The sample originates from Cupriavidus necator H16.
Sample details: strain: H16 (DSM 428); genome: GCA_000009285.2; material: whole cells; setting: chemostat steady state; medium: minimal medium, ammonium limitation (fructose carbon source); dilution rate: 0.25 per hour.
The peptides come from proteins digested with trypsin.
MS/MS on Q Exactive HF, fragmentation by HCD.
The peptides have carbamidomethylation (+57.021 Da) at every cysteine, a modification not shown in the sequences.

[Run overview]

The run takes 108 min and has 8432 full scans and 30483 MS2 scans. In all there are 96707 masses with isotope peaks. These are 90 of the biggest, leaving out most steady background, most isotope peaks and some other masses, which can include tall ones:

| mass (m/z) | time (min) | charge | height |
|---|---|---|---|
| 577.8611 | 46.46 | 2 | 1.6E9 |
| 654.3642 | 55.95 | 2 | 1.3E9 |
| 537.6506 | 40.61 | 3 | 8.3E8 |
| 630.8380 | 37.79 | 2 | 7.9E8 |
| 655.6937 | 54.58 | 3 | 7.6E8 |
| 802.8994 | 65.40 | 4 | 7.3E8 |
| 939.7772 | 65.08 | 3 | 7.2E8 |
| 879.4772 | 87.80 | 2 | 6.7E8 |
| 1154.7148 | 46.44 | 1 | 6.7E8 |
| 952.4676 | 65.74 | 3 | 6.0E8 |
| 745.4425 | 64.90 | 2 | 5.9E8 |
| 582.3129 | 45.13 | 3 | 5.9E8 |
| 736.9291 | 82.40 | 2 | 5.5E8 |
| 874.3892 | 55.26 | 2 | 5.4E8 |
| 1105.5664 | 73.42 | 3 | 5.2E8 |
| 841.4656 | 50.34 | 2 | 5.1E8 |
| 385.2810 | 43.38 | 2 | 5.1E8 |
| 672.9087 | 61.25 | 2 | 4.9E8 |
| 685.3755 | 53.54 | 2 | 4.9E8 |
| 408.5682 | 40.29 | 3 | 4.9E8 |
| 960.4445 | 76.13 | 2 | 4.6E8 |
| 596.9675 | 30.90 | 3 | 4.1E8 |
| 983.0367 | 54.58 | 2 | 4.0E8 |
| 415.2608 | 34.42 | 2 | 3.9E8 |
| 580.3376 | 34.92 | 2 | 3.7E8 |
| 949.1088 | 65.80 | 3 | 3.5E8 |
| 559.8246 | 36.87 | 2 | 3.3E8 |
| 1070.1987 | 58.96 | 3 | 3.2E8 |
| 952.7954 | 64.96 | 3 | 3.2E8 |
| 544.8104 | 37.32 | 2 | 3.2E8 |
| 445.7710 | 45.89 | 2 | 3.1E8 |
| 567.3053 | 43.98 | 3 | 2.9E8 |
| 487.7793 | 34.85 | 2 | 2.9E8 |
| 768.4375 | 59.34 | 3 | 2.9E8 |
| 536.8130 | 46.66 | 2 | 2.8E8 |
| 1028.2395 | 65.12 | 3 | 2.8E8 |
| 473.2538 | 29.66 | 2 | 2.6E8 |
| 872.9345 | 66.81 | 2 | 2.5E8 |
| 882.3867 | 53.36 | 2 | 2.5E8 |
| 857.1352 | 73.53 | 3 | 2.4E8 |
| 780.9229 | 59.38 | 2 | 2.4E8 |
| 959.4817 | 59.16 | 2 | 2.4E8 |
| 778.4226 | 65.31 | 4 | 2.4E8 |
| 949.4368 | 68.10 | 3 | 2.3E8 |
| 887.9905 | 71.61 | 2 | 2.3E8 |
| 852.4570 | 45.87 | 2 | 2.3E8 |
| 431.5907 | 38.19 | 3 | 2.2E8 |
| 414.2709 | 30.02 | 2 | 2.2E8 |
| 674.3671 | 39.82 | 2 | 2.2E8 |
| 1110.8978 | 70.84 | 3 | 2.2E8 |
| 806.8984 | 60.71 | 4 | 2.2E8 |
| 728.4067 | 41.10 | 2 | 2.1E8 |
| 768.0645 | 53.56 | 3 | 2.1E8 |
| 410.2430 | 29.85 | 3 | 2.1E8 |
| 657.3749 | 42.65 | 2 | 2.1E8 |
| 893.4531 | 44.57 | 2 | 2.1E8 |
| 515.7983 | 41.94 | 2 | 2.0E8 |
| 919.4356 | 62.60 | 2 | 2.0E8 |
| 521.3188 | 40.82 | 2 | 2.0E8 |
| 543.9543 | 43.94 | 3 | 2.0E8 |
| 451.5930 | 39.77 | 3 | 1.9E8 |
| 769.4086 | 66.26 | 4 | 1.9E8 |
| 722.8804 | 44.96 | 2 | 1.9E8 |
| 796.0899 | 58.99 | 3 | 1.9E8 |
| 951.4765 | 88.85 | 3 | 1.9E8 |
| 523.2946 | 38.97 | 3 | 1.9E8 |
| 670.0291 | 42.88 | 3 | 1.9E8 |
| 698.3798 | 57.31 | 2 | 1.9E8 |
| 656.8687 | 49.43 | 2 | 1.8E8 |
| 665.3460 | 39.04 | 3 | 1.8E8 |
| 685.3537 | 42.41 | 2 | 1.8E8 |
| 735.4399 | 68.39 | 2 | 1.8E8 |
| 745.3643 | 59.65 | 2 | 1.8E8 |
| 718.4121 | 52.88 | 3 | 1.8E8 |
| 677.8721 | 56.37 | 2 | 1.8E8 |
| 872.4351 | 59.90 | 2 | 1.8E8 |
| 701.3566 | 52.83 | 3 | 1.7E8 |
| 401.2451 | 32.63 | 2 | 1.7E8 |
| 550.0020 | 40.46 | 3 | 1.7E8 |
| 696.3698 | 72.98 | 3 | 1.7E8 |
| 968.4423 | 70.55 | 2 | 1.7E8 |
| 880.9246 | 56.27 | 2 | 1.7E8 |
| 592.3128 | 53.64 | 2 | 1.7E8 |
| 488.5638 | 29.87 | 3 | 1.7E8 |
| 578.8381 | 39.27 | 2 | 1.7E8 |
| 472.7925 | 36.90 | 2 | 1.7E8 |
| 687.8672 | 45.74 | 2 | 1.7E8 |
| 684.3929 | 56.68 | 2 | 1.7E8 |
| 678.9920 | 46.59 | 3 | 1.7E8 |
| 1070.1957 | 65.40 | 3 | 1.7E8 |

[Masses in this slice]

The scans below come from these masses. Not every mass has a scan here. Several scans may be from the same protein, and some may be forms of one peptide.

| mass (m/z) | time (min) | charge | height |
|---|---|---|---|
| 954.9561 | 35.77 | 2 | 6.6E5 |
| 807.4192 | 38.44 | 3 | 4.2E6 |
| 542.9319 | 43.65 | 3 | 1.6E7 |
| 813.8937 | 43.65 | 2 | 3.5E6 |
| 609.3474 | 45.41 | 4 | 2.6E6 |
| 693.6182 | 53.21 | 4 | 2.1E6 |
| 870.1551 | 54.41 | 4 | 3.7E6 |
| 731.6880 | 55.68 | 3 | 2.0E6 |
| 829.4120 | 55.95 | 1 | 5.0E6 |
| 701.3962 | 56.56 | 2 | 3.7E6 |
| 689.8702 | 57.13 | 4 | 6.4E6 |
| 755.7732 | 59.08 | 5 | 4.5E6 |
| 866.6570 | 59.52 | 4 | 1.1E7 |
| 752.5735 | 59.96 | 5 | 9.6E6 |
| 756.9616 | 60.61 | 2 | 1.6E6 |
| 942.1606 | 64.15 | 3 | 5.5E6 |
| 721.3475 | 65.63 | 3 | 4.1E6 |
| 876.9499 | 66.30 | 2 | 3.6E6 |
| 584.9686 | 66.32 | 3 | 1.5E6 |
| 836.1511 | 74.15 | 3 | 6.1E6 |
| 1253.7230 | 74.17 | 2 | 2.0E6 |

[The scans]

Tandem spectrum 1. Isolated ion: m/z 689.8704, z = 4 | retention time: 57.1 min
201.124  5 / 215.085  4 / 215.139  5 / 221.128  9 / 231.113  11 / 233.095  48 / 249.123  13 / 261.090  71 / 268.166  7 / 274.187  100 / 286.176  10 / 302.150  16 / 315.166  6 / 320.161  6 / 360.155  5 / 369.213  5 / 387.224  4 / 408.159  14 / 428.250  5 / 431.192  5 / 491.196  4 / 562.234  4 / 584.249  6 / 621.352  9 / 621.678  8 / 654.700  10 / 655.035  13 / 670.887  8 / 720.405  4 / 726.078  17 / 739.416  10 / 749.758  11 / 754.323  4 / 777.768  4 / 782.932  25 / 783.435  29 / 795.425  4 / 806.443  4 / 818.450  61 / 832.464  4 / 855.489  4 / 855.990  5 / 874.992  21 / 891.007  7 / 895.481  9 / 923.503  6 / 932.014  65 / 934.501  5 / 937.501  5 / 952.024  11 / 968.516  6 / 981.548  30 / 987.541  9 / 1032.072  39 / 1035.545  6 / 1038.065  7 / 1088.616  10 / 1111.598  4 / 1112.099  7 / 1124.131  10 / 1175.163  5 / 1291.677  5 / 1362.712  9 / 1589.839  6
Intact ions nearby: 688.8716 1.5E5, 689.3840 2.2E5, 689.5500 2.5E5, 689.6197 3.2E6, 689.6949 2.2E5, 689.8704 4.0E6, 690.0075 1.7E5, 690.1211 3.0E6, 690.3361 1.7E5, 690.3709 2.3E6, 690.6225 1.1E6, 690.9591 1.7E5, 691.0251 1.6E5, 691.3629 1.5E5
Fragment assignments: 274.187 -> y2; 621.352 -> y11^2; 670.887 -> y12^2; 739.416 -> y13^2; 782.932 -> y14^2; 818.450 -> y15^2; 874.992 -> y16^2; 932.014 -> y17^2; 621.678 -> y17^3; 981.548 -> y18^2; 654.700 -> y18^3; 1032.072 -> y19^2; 1088.616 -> y20^2; 726.078 -> y20^3; 1124.131 -> y21^2; 749.758 -> y21^3; 783.435 -> y22^3; 832.464 -> y23^3; 261.090 -> b2; 408.159 -> b3; 923.503 -> y17-17^2; 491.196 -> b4-18; 562.234 -> b5-18; 233.095 -> a2; 201.124 -> internal TV; 215.139 -> internal LT; 221.128 -> internal FT-28; 231.113 -> internal FT-18; 249.123 -> internal FT; 268.166 -> internal TAL-18; 286.176 -> internal TAL; 302.150 -> internal FTA-18; 315.166 -> internal TVN; 320.161 -> internal FTA; 387.224 -> internal TALT; 428.250 -> internal LTVN; 655.035 -> y18^3+i
Proposed peptides: {"MEFTALTVNIASHVATVTLNRPDVR isolated at M+1": 0.99}

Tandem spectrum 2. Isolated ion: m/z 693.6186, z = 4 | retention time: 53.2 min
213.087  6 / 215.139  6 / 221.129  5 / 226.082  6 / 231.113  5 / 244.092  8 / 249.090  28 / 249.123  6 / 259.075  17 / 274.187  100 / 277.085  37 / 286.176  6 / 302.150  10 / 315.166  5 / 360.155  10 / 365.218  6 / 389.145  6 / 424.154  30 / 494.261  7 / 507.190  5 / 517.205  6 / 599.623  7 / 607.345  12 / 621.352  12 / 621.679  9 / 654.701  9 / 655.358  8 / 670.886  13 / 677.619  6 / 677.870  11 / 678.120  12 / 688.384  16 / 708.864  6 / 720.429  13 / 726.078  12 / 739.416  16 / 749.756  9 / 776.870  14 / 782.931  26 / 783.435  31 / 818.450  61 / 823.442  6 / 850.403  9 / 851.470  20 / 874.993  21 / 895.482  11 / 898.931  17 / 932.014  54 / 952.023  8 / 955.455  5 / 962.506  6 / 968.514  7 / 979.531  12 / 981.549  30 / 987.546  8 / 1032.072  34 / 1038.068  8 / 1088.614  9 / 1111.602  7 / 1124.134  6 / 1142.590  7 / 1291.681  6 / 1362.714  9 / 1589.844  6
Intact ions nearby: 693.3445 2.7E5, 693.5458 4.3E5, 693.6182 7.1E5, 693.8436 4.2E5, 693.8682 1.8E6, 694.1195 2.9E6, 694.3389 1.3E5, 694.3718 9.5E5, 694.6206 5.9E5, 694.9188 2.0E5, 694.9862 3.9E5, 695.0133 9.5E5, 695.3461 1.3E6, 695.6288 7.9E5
Fragment assignments: 274.187 -> y2; 621.352 -> y11^2; 670.886 -> y12^2; 739.416 -> y13^2; 782.931 -> y14^2; 818.450 -> y15^2; 874.993 -> y16^2; 932.014 -> y17^2; 621.679 -> y17^3; 981.549 -> y18^2; 654.701 -> y18^3; 1032.072 -> y19^2; 688.384 -> y19^3; 1088.614 -> y20^2; 726.078 -> y20^3; 1124.134 -> y21^2; 749.756 -> y21^3; 783.435 -> y22^3; 277.085 -> b2; 424.154 -> b3; 213.087 -> b2-64; 259.075 -> b2-18; 360.155 -> b3-64; 507.190 -> b4-18; 249.090 -> a2; 677.619 -> p-64^4; 215.139 -> internal LT; 221.129 -> internal FT-28; 231.113 -> internal FT-18; 249.123 -> internal FT; 286.176 -> internal TAL; 315.166 -> internal TVN; 677.870 -> p-64^4+i; 678.120 -> p-64^4+2i
Proposed peptides: {"M(+15.99)EFTALTVNIASHVATVTLNRPDVR": 0.99}
Further peaks fit a co-eluting peptide: ENYQMLLEFAK (2+), giving 244.092 -> b2; 365.218 -> y3; 494.261 -> y4; 607.345 -> y5; 720.429 -> y6; 851.470 -> y7; 979.531 -> y8; 1142.590 -> y9

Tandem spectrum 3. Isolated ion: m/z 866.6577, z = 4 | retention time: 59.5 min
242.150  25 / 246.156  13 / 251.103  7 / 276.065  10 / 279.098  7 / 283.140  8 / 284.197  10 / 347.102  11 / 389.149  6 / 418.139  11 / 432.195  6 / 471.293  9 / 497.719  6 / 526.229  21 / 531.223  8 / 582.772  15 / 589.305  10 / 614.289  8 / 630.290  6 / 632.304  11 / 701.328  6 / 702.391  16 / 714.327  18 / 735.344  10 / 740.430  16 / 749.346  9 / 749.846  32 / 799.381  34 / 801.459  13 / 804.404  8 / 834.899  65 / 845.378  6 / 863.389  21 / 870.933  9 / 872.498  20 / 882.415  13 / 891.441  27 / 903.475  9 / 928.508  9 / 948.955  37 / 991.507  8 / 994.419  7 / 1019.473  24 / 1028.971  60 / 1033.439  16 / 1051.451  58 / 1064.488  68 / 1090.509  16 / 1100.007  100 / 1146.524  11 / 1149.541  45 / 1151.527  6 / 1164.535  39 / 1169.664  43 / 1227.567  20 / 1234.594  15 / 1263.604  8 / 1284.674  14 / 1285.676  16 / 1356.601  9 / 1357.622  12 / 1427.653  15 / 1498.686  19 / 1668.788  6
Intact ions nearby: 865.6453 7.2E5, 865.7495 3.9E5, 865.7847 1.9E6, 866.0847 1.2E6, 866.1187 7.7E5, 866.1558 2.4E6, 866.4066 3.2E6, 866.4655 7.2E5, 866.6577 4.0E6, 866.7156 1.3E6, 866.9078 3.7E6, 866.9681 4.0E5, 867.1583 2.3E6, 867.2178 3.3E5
Fragment assignments: 246.156 -> y2; 735.344 -> y6; 882.415 -> y7; 1019.473 -> y8; 1090.509 -> y9; 1227.567 -> y10; 614.289 -> y10^2; 1356.601 -> y11; 1427.653 -> y12; 714.327 -> y12^2; 1498.686 -> y13; 749.846 -> y13^2; 799.381 -> y14^2; 1668.788 -> y15; 834.899 -> y15^2; 891.441 -> y16^2; 948.955 -> y17^2; 1028.971 -> y18^2; 1064.488 -> y19^2; 1100.007 -> y20^2; 1149.541 -> y21^2; 1234.594 -> y23^2; 242.150 -> b2; 749.346 -> b7; 863.389 -> b9; 1051.451 -> b11; 1164.535 -> b12; 1263.604 -> b13; 845.378 -> b9-18; 1033.439 -> b11-18; 1146.524 -> b12-18; 276.065 -> internal CD; 284.197 -> internal LVA; 347.102 -> internal ACD; 389.149 -> internal CDI; 418.139 -> internal AACD
Proposed peptides: {"IQGDTYAGGMGLVAACDIAVAAEHAHFCLSEAR isolated at M+2": 0.99}

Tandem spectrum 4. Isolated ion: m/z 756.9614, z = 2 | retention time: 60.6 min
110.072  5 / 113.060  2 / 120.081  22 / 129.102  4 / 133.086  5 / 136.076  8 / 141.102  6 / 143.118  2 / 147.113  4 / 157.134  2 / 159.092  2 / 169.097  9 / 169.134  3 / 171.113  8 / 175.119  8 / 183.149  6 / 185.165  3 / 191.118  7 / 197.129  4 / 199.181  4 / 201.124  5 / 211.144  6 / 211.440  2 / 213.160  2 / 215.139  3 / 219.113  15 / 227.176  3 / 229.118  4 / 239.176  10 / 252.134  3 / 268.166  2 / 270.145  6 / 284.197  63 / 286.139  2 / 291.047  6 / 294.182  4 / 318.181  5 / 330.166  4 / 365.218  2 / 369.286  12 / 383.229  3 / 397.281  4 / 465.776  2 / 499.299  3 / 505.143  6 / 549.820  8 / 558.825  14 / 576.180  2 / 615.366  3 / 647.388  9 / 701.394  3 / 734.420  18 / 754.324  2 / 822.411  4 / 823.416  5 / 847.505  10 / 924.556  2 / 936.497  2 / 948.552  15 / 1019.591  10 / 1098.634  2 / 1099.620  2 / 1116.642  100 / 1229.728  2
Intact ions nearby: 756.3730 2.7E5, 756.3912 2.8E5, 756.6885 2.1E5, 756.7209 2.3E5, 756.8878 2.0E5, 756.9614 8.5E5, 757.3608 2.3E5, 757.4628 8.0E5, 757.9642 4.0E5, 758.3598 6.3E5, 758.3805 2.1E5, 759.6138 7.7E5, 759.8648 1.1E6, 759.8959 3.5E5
Fragment assignments: 175.119 -> y1; 647.388 -> y5; 734.420 -> y6; 847.505 -> y7; 948.552 -> y8; 1019.591 -> y9; 1116.642 -> y10; 558.825 -> y10^2; 1229.728 -> y11; 615.366 -> y11^2; 171.113 -> b2; 284.197 -> b3; 397.281 -> b4; 465.776 -> y8-18^2; 1098.634 -> y10-18; 1099.620 -> y10-17; 549.820 -> y10-18^2; 143.118 -> a2; 369.286 -> a4; 141.102 -> internal PA-28; 169.097 -> internal PA; 183.149 -> internal LP-28; 185.165 -> internal VI-28; 197.129 -> internal TI-18; 199.181 -> internal LL-28; 201.124 -> internal IS; 211.144 -> internal LP; 213.160 -> internal VI; 215.139 -> internal TI; 227.176 -> internal LL; 252.134 -> internal PAT-18; 270.145 -> internal PAT; 383.229 -> internal LPAT; 136.076 -> immonium Y
Proposed peptides: {"LGLLPATISPYVIR": 0.99}

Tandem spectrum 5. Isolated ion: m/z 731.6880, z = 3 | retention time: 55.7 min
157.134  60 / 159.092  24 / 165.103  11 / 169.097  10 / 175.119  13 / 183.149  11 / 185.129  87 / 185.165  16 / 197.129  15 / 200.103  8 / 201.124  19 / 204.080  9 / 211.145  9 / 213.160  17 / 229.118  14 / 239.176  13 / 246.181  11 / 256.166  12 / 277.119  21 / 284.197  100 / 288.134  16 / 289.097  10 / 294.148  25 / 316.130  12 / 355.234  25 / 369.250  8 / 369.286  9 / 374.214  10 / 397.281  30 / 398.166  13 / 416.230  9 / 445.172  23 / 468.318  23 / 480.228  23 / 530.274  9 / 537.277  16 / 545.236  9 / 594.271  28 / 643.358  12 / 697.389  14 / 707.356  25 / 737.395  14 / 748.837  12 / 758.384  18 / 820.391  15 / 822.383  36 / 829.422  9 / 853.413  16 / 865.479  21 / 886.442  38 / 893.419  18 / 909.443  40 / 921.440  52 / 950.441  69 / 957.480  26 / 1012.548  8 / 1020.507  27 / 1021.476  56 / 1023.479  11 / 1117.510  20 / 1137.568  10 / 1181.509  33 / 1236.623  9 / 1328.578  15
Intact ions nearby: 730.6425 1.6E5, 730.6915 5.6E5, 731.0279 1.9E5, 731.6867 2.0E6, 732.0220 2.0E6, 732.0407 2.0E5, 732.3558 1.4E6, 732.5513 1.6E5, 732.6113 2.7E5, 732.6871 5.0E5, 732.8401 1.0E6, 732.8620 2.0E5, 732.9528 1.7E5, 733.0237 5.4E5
Fragment assignments: 294.148 -> y2; 480.228 -> y3; 594.271 -> y4; 707.356 -> y5; 822.383 -> y6; 893.419 -> y7; 950.441 -> y8; 1021.476 -> y9; 1181.509 -> y10; 1328.578 -> y11; 748.837 -> y13^2; 185.129 -> b2; 284.197 -> b3; 397.281 -> b4; 468.318 -> b5; 697.389 -> b8; 865.479 -> b10; 1012.548 -> b11; 277.119 -> y2-17; 416.230 -> y3-64; 530.274 -> y4-64; 643.358 -> y5-64; 758.384 -> y6-64; 829.422 -> y7-64; 886.442 -> y8-64; 957.480 -> y9-64; 1117.510 -> y10-64; 157.134 -> a2; 369.286 -> a4; 169.097 -> internal PA; 185.165 -> internal IV-28; 200.103 -> internal AGA; 201.124 -> internal DL-28; 213.160 -> internal IV; 229.118 -> internal DL; 289.097 -> internal CAG; 159.092 -> immonium W
Proposed peptides: {"AIVLAGN(+0.98)GPAFCAGADLNWM(+15.99)K": 0.95}

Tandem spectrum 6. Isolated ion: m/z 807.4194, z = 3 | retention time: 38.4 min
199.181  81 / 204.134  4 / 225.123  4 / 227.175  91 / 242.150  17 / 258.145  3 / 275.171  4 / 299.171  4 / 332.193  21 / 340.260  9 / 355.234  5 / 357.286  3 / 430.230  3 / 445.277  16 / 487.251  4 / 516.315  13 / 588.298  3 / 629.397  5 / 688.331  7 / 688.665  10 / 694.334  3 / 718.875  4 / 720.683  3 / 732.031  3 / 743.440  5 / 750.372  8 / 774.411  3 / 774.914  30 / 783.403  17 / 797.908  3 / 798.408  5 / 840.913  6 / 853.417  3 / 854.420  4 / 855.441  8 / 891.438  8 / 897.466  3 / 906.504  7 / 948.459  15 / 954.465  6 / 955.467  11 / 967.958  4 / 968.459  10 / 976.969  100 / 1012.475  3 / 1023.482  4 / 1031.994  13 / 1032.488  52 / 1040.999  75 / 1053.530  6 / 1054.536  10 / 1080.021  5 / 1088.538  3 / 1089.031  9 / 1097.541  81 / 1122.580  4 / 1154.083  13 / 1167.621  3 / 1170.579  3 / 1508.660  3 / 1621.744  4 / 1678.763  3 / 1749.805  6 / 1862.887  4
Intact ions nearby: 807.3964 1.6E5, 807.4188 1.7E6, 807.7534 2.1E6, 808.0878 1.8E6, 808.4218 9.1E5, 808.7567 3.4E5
Fragment assignments: 275.171 -> y2; 332.193 -> y3; 445.277 -> y4; 516.315 -> y5; 629.397 -> y6; 743.440 -> y7; 906.504 -> y8; 1122.580 -> y10; 718.875 -> y13^2; 783.403 -> y14^2; 840.913 -> y15^2; 891.438 -> y16^2; 948.459 -> y17^2; 976.969 -> y18^2; 1040.999 -> y19^2; 694.334 -> y19^3; 1097.541 -> y20^2; 732.031 -> y20^3; 1154.083 -> y21^2; 227.175 -> b2; 340.260 -> b3; 258.145 -> y2-17; 967.958 -> y18-18^2; 968.459 -> y18-17^2; 1031.994 -> y19-18^2; 1032.488 -> y19-17^2; 1088.538 -> y20-18^2; 1089.031 -> y20-17^2; 199.181 -> a2; 242.150 -> internal IQ; 299.171 -> internal IQG; 355.234 -> internal LIQ
Proposed peptides: {"ILIQGNTDERGTSEYNLALGQK": 0.99}

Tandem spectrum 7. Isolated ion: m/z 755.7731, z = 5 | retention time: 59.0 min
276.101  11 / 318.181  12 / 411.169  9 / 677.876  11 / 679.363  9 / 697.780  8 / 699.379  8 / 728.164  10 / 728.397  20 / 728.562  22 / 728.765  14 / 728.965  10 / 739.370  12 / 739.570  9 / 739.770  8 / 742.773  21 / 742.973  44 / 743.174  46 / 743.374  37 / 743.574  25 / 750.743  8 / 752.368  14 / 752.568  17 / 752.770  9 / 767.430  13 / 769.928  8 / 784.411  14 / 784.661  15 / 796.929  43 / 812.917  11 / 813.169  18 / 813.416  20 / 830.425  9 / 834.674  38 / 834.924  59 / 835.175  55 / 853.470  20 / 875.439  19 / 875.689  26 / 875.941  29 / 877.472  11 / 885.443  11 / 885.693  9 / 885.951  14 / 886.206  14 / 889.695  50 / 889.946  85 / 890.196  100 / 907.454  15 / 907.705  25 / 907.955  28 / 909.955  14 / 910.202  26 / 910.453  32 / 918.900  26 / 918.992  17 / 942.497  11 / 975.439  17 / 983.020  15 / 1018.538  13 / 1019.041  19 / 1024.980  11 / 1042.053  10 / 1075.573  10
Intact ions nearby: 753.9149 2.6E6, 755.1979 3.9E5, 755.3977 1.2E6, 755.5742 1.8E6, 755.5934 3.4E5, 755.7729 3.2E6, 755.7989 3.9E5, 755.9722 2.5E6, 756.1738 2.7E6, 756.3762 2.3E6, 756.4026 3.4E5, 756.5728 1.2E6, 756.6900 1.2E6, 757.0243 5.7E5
Fragment assignments: 677.876 -> y11^2; 728.397 -> y12^2; 796.929 -> y13^2; 853.470 -> y14^2; 918.992 -> y15^2; 983.020 -> y16^2; 1018.538 -> y17^2; 679.363 -> y17^3; 750.743 -> y19^3; 276.101 -> b3; 742.773 -> p-64^5; 742.973 -> p-64^5+i; 743.174 -> p-64^5+2i; 743.374 -> p-64^5+3i; 1019.041 -> y17^2+i
Proposed peptides: {"M(+15.99)AGYSDDQNRADALTLAQMLHTIWSCPRPVIAR isolated at M+1": 0.90}

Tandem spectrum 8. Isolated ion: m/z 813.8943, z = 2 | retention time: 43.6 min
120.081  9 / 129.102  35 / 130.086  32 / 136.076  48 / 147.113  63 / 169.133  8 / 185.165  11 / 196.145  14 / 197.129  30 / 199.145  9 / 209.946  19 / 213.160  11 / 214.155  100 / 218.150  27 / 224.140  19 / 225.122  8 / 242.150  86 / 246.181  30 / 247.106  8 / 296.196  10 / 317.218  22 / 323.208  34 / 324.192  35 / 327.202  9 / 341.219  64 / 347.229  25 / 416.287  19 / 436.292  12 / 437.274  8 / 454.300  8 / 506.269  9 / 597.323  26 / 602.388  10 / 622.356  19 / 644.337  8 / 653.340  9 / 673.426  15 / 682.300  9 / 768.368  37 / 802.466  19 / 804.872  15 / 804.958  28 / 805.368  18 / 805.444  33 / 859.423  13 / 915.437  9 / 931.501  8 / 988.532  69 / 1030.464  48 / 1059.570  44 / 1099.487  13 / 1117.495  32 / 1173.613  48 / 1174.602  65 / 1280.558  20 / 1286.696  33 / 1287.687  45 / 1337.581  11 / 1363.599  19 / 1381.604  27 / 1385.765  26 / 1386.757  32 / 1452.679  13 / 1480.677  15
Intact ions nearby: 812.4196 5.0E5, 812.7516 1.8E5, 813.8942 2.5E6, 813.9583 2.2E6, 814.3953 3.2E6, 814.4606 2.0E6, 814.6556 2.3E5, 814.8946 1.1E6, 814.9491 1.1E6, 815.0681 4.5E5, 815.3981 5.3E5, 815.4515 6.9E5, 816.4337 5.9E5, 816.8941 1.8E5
Fragment assignments: 147.113 -> y1; 246.181 -> y2; 347.229 -> y3; 597.323 -> y5; 859.423 -> y7; 506.269 -> b4; 653.340 -> b5; 768.368 -> b6; 915.437 -> b7; 1030.464 -> b8; 1117.495 -> b9; 1280.558 -> b10; 1381.604 -> b11; 1480.677 -> b12; 129.102 -> y1-18; 130.086 -> y1-17; 1452.679 -> y12-18; 1099.487 -> b9-18; 1363.599 -> b11-18; 682.300 -> b11-18^2; 120.081 -> immonium F; 136.076 -> immonium Y
Proposed peptides: {"RSVYFDFDSYTVK": 0.99}
Further peaks fit a co-eluting peptide: QIVLNAGEEASVVVAK (2+), giving 218.150 -> y2; 242.150 -> b2; 317.218 -> y3; 341.219 -> b3; 416.287 -> y4; 454.300 -> b4; 602.388 -> y6; 673.426 -> y7; 802.466 -> y8; 988.532 -> y10; 1059.570 -> y11; 1173.613 -> y12; 1286.696 -> y13; 1385.765 -> y14

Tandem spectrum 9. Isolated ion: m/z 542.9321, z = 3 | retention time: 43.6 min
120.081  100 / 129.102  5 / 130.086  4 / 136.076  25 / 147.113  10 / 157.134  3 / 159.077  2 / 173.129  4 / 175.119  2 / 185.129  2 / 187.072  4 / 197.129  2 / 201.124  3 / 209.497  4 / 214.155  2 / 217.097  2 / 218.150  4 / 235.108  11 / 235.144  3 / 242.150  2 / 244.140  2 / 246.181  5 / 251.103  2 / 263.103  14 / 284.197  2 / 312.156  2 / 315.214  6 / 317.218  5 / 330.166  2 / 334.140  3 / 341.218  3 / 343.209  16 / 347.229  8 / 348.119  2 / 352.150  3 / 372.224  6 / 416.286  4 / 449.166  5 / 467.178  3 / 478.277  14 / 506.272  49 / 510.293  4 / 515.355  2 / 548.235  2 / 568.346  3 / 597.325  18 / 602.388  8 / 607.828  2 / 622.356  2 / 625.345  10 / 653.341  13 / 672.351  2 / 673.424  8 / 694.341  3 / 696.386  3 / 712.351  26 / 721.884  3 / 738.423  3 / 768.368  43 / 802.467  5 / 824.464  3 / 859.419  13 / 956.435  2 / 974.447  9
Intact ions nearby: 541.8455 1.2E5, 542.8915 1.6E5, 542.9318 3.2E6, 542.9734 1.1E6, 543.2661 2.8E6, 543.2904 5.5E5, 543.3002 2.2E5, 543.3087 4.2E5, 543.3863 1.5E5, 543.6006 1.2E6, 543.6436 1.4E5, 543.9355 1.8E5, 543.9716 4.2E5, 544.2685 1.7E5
The same neutral mass as scan 8, at another charge and at about the same time. Shared peaks include scan 8's b4, b5, b6, y1, y2, y3, y5 and y7.
Fragment assignments: 147.113 -> y1; 246.181 -> y2; 347.229 -> y3; 510.293 -> y4; 597.325 -> y5; 712.351 -> y6; 859.419 -> y7; 974.447 -> y8; 244.140 -> b2; 343.209 -> b3; 506.272 -> b4; 653.341 -> b5; 768.368 -> b6; 129.102 -> y1-18; 130.086 -> y1-17; 694.341 -> y6-18; 956.435 -> y8-18; 315.214 -> a3; 478.277 -> a4; 625.345 -> a5; 173.129 -> internal TV-28; 201.124 -> internal TV; 235.108 -> internal FD-28; 251.103 -> internal SY; 263.103 -> internal FD; 334.140 -> internal SYT-18; 352.150 -> internal SYT; 467.178 -> internal DSYT; 120.081 -> immonium F; 136.076 -> immonium Y
Proposed peptides: {"RSVYFDFDSYTVK": 0.99}

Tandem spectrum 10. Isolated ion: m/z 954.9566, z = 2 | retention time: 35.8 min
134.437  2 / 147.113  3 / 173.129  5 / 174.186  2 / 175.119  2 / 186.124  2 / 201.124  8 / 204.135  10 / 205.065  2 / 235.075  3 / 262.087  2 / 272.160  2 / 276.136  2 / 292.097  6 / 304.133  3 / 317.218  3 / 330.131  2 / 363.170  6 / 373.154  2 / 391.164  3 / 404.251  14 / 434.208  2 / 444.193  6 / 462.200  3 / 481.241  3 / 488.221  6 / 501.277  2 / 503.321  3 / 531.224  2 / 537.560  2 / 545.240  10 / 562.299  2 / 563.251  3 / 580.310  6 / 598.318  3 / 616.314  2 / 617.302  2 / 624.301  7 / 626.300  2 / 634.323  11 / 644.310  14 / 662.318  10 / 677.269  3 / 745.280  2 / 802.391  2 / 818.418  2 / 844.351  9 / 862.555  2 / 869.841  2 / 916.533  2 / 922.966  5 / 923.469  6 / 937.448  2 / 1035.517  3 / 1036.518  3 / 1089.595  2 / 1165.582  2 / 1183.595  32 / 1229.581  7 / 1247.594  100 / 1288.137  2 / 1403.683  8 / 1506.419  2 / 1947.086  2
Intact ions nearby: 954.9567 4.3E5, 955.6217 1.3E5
Fragment assignments: 147.113 -> y1; 204.135 -> y2; 317.218 -> y3; 404.251 -> y4; 503.321 -> y5; 1035.517 -> y10; 1247.594 -> y12; 624.301 -> y12^2; 1403.683 -> y14; 201.124 -> b2; 272.160 -> b3; 563.251 -> b6; 662.318 -> b7; 186.124 -> y2-18; 481.241 -> y9-17^2; 1183.595 -> y12-64; 1229.581 -> y12-18; 488.221 -> b5-18; 545.240 -> b6-18; 598.318 -> b7-64; 644.310 -> b7-18; 173.129 -> a2; 634.323 -> a7; 205.065 -> internal M(+15.99)G; 235.075 -> internal SM(+15.99); 292.097 -> internal SM(+15.99)G; 304.133 -> internal M(+15.99)GV; 391.164 -> internal SM(+15.99)GV; 1036.518 -> y10+i
Proposed peptides: {"SLASM(+15.99)GVPDGQM(+15.99)EAVSLGK": 0.99}

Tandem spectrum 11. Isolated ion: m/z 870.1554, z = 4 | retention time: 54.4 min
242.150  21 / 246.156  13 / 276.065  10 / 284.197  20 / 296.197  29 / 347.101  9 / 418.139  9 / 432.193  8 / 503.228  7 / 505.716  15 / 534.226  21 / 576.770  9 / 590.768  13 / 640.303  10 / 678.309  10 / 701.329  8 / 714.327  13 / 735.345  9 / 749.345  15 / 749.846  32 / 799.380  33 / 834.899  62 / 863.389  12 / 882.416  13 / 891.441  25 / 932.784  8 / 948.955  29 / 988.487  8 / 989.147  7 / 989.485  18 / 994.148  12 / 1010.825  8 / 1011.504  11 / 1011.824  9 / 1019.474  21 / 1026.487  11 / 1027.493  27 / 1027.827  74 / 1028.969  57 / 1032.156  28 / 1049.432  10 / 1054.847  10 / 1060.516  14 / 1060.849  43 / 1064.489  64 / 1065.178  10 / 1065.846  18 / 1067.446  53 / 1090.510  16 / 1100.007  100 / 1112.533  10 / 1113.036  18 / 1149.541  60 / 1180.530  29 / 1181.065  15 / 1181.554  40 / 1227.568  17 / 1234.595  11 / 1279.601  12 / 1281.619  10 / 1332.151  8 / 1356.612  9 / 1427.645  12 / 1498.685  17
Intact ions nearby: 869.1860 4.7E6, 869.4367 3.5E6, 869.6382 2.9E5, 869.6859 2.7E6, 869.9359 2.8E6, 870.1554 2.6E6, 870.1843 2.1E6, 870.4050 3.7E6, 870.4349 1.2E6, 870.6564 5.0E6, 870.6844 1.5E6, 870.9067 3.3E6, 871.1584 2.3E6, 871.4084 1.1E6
Fragment assignments: 246.156 -> y2; 735.345 -> y6; 882.416 -> y7; 1019.474 -> y8; 1090.510 -> y9; 1227.568 -> y10; 1356.612 -> y11; 1427.645 -> y12; 714.327 -> y12^2; 1498.685 -> y13; 749.846 -> y13^2; 799.380 -> y14^2; 834.899 -> y15^2; 891.441 -> y16^2; 948.955 -> y17^2; 1028.969 -> y18^2; 1064.489 -> y19^2; 1100.007 -> y20^2; 1149.541 -> y21^2; 1234.595 -> y23^2; 242.150 -> b2; 678.309 -> b6; 749.345 -> b7; 863.389 -> b9; 1067.446 -> b11; 1180.530 -> b12; 1279.601 -> b13; 1049.432 -> b11-18; 276.065 -> internal CD; 284.197 -> internal LVA; 347.101 -> internal ACD; 418.139 -> internal AACD
Proposed peptides: {"IQGDTYAGGM(+15.99)GLVAACDIAVAAEHAHFCLSEAR": 0.99}

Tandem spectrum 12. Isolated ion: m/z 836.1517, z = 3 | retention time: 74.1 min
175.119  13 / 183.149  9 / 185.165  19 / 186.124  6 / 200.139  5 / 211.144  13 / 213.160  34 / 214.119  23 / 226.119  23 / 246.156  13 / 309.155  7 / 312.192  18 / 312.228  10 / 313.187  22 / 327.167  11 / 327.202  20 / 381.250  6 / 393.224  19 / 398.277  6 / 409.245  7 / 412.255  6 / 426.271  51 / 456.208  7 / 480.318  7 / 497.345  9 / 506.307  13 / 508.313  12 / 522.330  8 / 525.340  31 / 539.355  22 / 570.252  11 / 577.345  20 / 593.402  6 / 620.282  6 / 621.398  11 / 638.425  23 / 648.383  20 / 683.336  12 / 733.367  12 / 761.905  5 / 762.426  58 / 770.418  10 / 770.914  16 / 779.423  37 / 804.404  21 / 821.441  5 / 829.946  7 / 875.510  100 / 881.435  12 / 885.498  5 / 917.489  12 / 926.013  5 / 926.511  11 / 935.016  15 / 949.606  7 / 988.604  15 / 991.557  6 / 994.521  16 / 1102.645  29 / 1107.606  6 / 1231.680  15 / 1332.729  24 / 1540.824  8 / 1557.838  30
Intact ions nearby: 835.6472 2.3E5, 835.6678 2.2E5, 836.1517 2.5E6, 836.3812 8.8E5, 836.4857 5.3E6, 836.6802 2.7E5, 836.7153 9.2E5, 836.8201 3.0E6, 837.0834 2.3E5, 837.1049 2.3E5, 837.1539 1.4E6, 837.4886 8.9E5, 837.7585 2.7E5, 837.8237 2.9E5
Fragment assignments: 175.119 -> y1; 246.156 -> y2; 393.224 -> y3; 506.307 -> y4; 577.345 -> y5; 648.383 -> y6; 762.426 -> y7; 875.510 -> y8; 1102.645 -> y10; 1231.680 -> y11; 1332.729 -> y12; 1557.838 -> y14; 779.423 -> y14^2; 829.946 -> y15^2; 935.016 -> y17^2; 991.557 -> y18^2; 213.160 -> b2; 312.228 -> b3; 426.271 -> b4; 525.340 -> b5; 638.425 -> b6; 949.606 -> b9; 1540.824 -> y14-17; 770.418 -> y14-18^2; 770.914 -> y14-17^2; 821.441 -> y15-17^2; 926.013 -> y17-18^2; 926.511 -> y17-17^2; 409.245 -> b4-17; 508.313 -> b5-17; 621.398 -> b6-17; 185.165 -> a2; 398.277 -> a4; 497.345 -> a5; 183.149 -> internal LP-28; 186.124 -> internal VN-28; 211.144 -> internal LP; 214.119 -> internal VN; 226.119 -> internal PQ; 309.155 -> internal TPQ-18; 312.192 -> internal PLT; 313.187 -> internal VNV; 327.167 -> internal TPQ; 327.202 -> internal LVN; 412.255 -> internal ILNA; 456.208 -> internal PQTE; 570.252 -> internal PQTEN; 683.336 -> internal PQTENI
Proposed peptides: {"VLVNVLPLTPQTENILNAALFAR": 0.99}

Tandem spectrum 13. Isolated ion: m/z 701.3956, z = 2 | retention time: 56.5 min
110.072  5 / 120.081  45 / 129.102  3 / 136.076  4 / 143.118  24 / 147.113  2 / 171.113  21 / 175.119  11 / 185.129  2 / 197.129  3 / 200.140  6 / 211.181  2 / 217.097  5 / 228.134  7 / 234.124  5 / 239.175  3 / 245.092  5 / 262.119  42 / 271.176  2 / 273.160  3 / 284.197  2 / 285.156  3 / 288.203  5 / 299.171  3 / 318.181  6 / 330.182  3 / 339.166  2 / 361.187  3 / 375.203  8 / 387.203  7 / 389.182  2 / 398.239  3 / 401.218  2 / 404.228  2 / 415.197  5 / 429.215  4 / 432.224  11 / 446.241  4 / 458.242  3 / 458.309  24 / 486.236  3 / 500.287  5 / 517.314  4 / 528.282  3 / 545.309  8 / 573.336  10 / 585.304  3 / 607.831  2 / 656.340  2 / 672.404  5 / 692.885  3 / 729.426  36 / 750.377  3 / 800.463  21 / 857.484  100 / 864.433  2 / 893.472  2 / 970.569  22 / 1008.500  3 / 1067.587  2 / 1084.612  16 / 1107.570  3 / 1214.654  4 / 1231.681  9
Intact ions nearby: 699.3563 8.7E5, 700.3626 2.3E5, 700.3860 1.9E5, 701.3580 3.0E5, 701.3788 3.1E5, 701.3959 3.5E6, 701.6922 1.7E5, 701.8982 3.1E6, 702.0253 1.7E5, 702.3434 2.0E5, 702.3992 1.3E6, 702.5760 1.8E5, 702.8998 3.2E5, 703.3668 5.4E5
Fragment assignments: 175.119 -> y1; 288.203 -> y2; 458.309 -> y4; 573.336 -> y5; 672.404 -> y6; 729.426 -> y7; 800.463 -> y8; 857.484 -> y9; 970.569 -> y10; 1084.612 -> y11; 1231.681 -> y12; 171.113 -> b2; 318.181 -> b3; 432.224 -> b4; 545.309 -> b5; 271.176 -> y2-17; 1067.587 -> y11-17; 1214.654 -> y12-17; 607.831 -> y12-17^2; 415.197 -> b4-17; 528.282 -> b5-17; 585.304 -> b6-17; 656.340 -> b7-17; 143.118 -> a2; 404.228 -> a4; 517.314 -> a5; 692.885 -> p-17^2; 200.140 -> internal NL-28; 228.134 -> internal NL; 234.124 -> internal FN-28; 262.119 -> internal FN; 284.197 -> internal GIL; 285.156 -> internal NLG; 299.171 -> internal LGAG; 361.187 -> internal VFN; 375.203 -> internal FNL; 120.081 -> immonium F
Proposed peptides: {"AVFNLGAGVDGILR": 0.99}

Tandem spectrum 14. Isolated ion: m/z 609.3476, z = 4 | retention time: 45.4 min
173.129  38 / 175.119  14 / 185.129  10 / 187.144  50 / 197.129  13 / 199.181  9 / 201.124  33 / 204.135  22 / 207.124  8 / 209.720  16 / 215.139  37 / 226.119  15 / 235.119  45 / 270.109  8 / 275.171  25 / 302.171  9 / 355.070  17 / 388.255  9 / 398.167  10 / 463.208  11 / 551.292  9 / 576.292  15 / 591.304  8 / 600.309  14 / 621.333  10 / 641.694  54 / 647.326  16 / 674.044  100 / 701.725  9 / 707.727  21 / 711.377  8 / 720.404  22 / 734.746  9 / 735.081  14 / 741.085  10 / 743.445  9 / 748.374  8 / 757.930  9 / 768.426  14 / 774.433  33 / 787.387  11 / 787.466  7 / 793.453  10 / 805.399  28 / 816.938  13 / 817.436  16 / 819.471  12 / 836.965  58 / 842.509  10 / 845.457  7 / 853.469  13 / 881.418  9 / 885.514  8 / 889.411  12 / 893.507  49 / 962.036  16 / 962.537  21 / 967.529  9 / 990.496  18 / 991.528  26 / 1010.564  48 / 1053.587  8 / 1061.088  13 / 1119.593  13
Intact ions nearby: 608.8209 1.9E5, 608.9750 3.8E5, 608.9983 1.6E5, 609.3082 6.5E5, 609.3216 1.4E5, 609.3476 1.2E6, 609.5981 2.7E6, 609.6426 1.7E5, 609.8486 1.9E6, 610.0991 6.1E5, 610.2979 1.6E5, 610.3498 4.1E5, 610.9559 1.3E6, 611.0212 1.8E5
Fragment assignments: 204.135 -> y2; 275.171 -> y3; 388.255 -> y4; 787.466 -> y8; 757.930 -> y14^2; 793.453 -> y15^2; 836.965 -> y16^2; 893.507 -> y17^2; 962.036 -> y18^2; 641.694 -> y18^3; 1010.564 -> y19^2; 674.044 -> y19^3; 1061.088 -> y20^2; 707.727 -> y20^3; 774.433 -> y22^3; 215.139 -> b2; 197.129 -> b2-18; 187.144 -> a2; 173.129 -> internal TV-28; 201.124 -> internal TV; 207.124 -> internal PH-28; 235.119 -> internal PH; 302.171 -> internal TVT; 962.537 -> y18^2+i
Proposed peptides: {"ITVTPHISALTLREDSIAQIAGK": 0.99}
Further peaks fit a co-eluting peptide: IAYVTGGMGGIGTAICQR (3+), giving 175.119 -> y1; 185.129 -> b2; 463.208 -> y3; 576.292 -> y4; 647.326 -> y5; 748.374 -> y6; 805.399 -> y7

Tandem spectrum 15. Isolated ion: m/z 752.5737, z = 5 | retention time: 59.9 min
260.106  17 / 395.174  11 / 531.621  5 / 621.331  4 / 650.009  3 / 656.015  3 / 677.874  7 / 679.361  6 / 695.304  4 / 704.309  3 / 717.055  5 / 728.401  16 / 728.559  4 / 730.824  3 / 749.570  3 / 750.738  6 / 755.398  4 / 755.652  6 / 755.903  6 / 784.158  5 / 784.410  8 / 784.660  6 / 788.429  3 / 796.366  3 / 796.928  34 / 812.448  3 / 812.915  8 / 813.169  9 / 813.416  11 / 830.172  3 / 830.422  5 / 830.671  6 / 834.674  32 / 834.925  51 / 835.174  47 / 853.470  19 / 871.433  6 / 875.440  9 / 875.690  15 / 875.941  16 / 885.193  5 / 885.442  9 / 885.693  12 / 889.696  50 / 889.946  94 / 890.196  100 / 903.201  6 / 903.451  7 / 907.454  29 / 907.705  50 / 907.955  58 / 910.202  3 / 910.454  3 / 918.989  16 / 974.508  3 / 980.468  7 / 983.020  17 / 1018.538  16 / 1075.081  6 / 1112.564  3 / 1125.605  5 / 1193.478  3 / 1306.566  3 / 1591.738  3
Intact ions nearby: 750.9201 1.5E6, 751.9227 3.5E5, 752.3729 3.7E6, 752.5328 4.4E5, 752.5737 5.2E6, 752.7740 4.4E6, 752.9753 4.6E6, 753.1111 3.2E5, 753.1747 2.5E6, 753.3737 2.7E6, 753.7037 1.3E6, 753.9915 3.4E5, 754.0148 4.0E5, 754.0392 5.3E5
Fragment assignments: 621.331 -> y10^2; 677.874 -> y11^2; 728.401 -> y12^2; 796.928 -> y13^2; 531.621 -> y13^3; 853.470 -> y14^2; 918.989 -> y15^2; 983.020 -> y16^2; 1018.538 -> y17^2; 679.361 -> y17^3; 1075.081 -> y18^2; 717.055 -> y18^3; 1125.605 -> y19^2; 750.738 -> y19^3; 788.429 -> y20^3; 1112.564 -> y29^3; 260.106 -> b3; 974.508 -> y16-17^2
Proposed peptides: {"MAGYSDDQNRADALTLAQMLHTIWSCPRPVIAR isolated at M+1": 0.90}

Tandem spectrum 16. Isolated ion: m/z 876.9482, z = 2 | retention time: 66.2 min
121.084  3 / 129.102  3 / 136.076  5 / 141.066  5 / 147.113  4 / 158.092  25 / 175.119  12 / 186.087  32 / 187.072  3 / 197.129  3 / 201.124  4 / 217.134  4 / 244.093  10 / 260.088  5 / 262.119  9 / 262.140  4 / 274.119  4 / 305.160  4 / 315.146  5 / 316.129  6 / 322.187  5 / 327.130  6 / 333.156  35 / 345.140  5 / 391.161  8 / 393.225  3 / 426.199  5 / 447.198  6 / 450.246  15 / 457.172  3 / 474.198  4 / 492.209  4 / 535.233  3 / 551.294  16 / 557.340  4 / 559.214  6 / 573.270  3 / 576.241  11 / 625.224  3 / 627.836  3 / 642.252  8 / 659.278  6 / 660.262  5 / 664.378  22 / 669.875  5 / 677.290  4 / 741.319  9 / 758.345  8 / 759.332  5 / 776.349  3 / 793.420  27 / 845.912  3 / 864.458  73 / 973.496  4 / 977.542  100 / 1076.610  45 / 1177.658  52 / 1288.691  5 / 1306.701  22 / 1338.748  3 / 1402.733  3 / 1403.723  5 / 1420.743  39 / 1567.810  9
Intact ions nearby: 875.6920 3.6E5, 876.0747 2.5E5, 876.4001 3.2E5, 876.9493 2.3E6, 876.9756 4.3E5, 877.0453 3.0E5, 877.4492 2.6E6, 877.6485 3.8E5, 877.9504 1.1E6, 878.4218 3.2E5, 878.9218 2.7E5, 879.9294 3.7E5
Fragment assignments: 175.119 -> y1; 322.187 -> y2; 393.225 -> y3; 450.246 -> y4; 551.294 -> y5; 664.378 -> y6; 793.420 -> y7; 864.458 -> y8; 977.542 -> y9; 1076.610 -> y10; 1177.658 -> y11; 1306.701 -> y12; 1420.743 -> y13; 1567.810 -> y14; 186.087 -> b2; 333.156 -> b3; 447.198 -> b4; 576.241 -> b5; 677.290 -> b6; 1288.691 -> y12-18; 1402.733 -> y13-18; 1403.723 -> y13-17; 315.146 -> b3-18; 316.129 -> b3-17; 559.214 -> b5-17; 659.278 -> b6-18; 660.262 -> b6-17; 758.345 -> b7-18; 759.332 -> b7-17; 158.092 -> a2; 305.160 -> a3; 201.124 -> internal TV; 244.093 -> internal NE; 262.119 -> internal FN; 327.130 -> internal NET-18; 345.140 -> internal NET; 391.161 -> internal FNE; 492.209 -> internal FNET
Proposed peptides: {"NAFNETVIAELTGAFR": 0.99}

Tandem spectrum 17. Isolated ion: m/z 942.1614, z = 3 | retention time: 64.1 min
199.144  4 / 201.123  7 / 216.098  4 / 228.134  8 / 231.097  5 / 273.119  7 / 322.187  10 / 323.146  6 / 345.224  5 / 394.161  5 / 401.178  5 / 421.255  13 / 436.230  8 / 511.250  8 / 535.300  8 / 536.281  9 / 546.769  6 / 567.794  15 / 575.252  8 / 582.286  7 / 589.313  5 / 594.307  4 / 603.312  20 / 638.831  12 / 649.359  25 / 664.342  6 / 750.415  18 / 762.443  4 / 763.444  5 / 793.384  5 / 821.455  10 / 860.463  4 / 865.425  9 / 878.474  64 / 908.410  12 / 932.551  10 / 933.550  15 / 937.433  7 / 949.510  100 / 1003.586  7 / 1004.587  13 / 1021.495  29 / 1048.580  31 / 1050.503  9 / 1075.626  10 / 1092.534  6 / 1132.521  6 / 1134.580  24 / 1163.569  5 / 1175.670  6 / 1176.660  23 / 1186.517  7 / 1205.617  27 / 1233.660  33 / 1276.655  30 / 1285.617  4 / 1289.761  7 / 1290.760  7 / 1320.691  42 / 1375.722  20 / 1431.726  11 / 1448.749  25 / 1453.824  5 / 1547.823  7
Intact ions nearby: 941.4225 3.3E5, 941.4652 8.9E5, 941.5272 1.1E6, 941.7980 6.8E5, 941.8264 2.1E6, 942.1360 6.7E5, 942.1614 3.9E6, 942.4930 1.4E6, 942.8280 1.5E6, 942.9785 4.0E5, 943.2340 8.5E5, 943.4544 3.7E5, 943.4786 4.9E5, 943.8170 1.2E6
Fragment assignments: 322.187 -> y2; 421.255 -> y3; 536.281 -> y4; 750.415 -> y6; 821.455 -> y7; 878.474 -> y8; 949.510 -> y9; 1048.580 -> y10; 1233.660 -> y12; 1320.691 -> y13; 1448.749 -> y14; 1547.823 -> y15; 323.146 -> b3; 436.230 -> b4; 535.300 -> b5; 664.342 -> b6; 793.384 -> b7; 908.410 -> b8; 1021.495 -> b9; 511.250 -> b9^2; 1134.580 -> b10; 567.794 -> b10^2; 1205.617 -> b11; 603.312 -> b11^2; 1276.655 -> b12; 638.831 -> b12^2; 1375.722 -> b13; 860.463 -> y8-18; 1431.726 -> y14-17; 594.307 -> b11-18^2; 216.098 -> internal QS; 228.134 -> internal VQ; 273.119 -> internal QSG; 401.178 -> internal QSGQ
Proposed peptides: {"GQHLVEEDLLAAVQSGQVAGATLDVFR isolated at M+1": 0.99}

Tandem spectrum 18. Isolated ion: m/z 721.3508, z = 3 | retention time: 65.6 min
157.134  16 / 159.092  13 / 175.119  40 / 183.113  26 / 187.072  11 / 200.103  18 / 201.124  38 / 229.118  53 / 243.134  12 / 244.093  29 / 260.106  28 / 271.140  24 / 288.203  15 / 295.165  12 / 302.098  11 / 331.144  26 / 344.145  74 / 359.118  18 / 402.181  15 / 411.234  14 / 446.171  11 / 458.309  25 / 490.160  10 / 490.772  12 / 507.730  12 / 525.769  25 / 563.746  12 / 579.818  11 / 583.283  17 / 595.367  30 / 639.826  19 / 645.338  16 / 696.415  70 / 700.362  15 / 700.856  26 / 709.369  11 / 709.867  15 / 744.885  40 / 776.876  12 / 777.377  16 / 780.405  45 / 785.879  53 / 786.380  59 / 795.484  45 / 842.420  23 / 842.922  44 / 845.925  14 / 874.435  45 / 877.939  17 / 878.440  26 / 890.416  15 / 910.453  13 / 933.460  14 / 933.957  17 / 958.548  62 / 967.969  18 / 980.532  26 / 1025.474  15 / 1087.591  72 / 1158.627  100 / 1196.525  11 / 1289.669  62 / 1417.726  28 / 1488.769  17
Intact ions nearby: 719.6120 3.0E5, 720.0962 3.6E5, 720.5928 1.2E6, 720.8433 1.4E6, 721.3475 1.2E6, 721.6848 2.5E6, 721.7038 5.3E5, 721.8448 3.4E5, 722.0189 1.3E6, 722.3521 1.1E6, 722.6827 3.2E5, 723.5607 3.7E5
Fragment assignments: 175.119 -> y1; 288.203 -> y2; 458.309 -> y4; 595.367 -> y5; 696.415 -> y6; 795.484 -> y7; 958.548 -> y8; 1087.591 -> y9; 1158.627 -> y10; 579.818 -> y10^2; 1289.669 -> y11; 645.338 -> y11^2; 1417.726 -> y12; 709.369 -> y12^2; 1488.769 -> y13; 744.885 -> y13^2; 780.405 -> y14^2; 845.925 -> y15^2; 874.435 -> y16^2; 229.118 -> b2; 344.145 -> b3; 700.362 -> y12-18^2; 700.856 -> y12-17^2; 201.124 -> a2; 187.072 -> internal DA; 200.103 -> internal AQ; 244.093 -> internal DAG; 260.106 -> internal QM; 271.140 -> internal AAQ; 302.098 -> internal DDA; 331.144 -> internal AQM; 359.118 -> internal DDAG; 402.181 -> internal MAAQ; 709.867 -> y12^2+i
Proposed peptides: {"LDDAGMAAQMAEYVTHAVLR": 0.99}

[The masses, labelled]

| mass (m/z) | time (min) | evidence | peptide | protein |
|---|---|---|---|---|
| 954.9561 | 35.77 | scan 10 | SLASM(+15.99)GVPDGQM(+15.99)EAVSLGK | opcL |
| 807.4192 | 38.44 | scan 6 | ILIQGNTDERGTSEYNLALGQK | opcL |
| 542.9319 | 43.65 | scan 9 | RSVYFDFDSYTVK | opcL |
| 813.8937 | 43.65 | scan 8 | RSVYFDFDSYTVK | opcL |
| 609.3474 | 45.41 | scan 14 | ITVTPHISALTLREDSIAQIAGK | D-3-Phosphoglycerate dehydrogenase (Q0KF84) |
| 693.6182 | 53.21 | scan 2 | M(+15.99)EFTALTVNIASHVATVTLNRPDVR | Enoyl-CoA hydratase/carnithine racemase (Q0KF90) |
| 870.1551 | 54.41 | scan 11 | IQGDTYAGGM(+15.99)GLVAACDIAVAAEHAHFCLSEAR | Enoyl-CoA hydratase/carnithine racemase (Q0KF90) |
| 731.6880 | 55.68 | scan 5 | AIVLAGN(+0.98)GPAFCAGADLNWM(+15.99)K | Enoyl-CoA hydratase/carnithine racemase (Q0KF90) |
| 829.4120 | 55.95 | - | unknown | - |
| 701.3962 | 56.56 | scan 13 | AVFNLGAGVDGILR | D-3-Phosphoglycerate dehydrogenase (Q0KF84) |
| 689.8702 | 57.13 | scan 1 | MEFTALTVNIASHVATVTLNRPDVR isolated at M+1 | Enoyl-CoA hydratase/carnithine racemase (Q0KF90) |
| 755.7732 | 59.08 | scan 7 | M(+15.99)AGYSDDQNRADALTLAQMLHTIWSCPRPVIAR isolated at M+1 | Enoyl-CoA hydratase/carnithine racemase (Q0KF90) |
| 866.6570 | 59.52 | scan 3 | IQGDTYAGGMGLVAACDIAVAAEHAHFCLSEAR isolated at M+2 | Enoyl-CoA hydratase/carnithine racemase (Q0KF90) |
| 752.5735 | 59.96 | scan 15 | MAGYSDDQNRADALTLAQMLHTIWSCPRPVIAR isolated at M+1 | Enoyl-CoA hydratase/carnithine racemase (Q0KF90) |
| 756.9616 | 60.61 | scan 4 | LGLLPATISPYVIR | Enoyl-CoA hydratase/carnithine racemase (Q0KF90) |
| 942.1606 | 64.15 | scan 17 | GQHLVEEDLLAAVQSGQVAGATLDVFR isolated at M+1 | D-3-Phosphoglycerate dehydrogenase (Q0KF84) |
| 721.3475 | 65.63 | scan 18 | LDDAGMAAQMAEYVTHAVLR | D-3-Phosphoglycerate dehydrogenase (Q0KF84) |
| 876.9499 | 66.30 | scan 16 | NAFNETVIAELTGAFR | Enoyl-CoA hydratase/carnithine racemase (Q0KF90) |
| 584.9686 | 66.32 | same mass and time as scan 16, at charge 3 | NAFNETVIAELTGAFR | Enoyl-CoA hydratase/carnithine racemase (Q0KF90) |
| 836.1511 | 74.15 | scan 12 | VLVNVLPLTPQTENILNAALFAR | D-3-Phosphoglycerate dehydrogenase (Q0KF84) |
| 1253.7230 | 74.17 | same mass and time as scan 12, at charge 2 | VLVNVLPLTPQTENILNAALFAR | D-3-Phosphoglycerate dehydrogenase (Q0KF84) |

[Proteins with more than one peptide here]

- Scans 1, 2, 3, 4, 5, 7, 11, 15 and 16: 6 peptides of Enoyl-CoA hydratase/carnithine racemase (H16_A0179, Q0KF90). These scans cover residues 1-41, 51-71 and 73-152 of its 262 residues.
- Scans 6, 8, 9 and 10: 3 peptides of Peptidoglycan-associated lipoprotein (opcL, Q0K7W6). These scans cover residues 64-76, 98-119 and 127-145 of its 168 residues.
- Scans 12, 13, 14, 17 and 18: 5 peptides of D-3-Phosphoglycerate dehydrogenase (H16_A0185, Q0KF84). These scans cover residues 60-73, 91-110, 194-216, 229-255 and 271-293 of its 313 residues.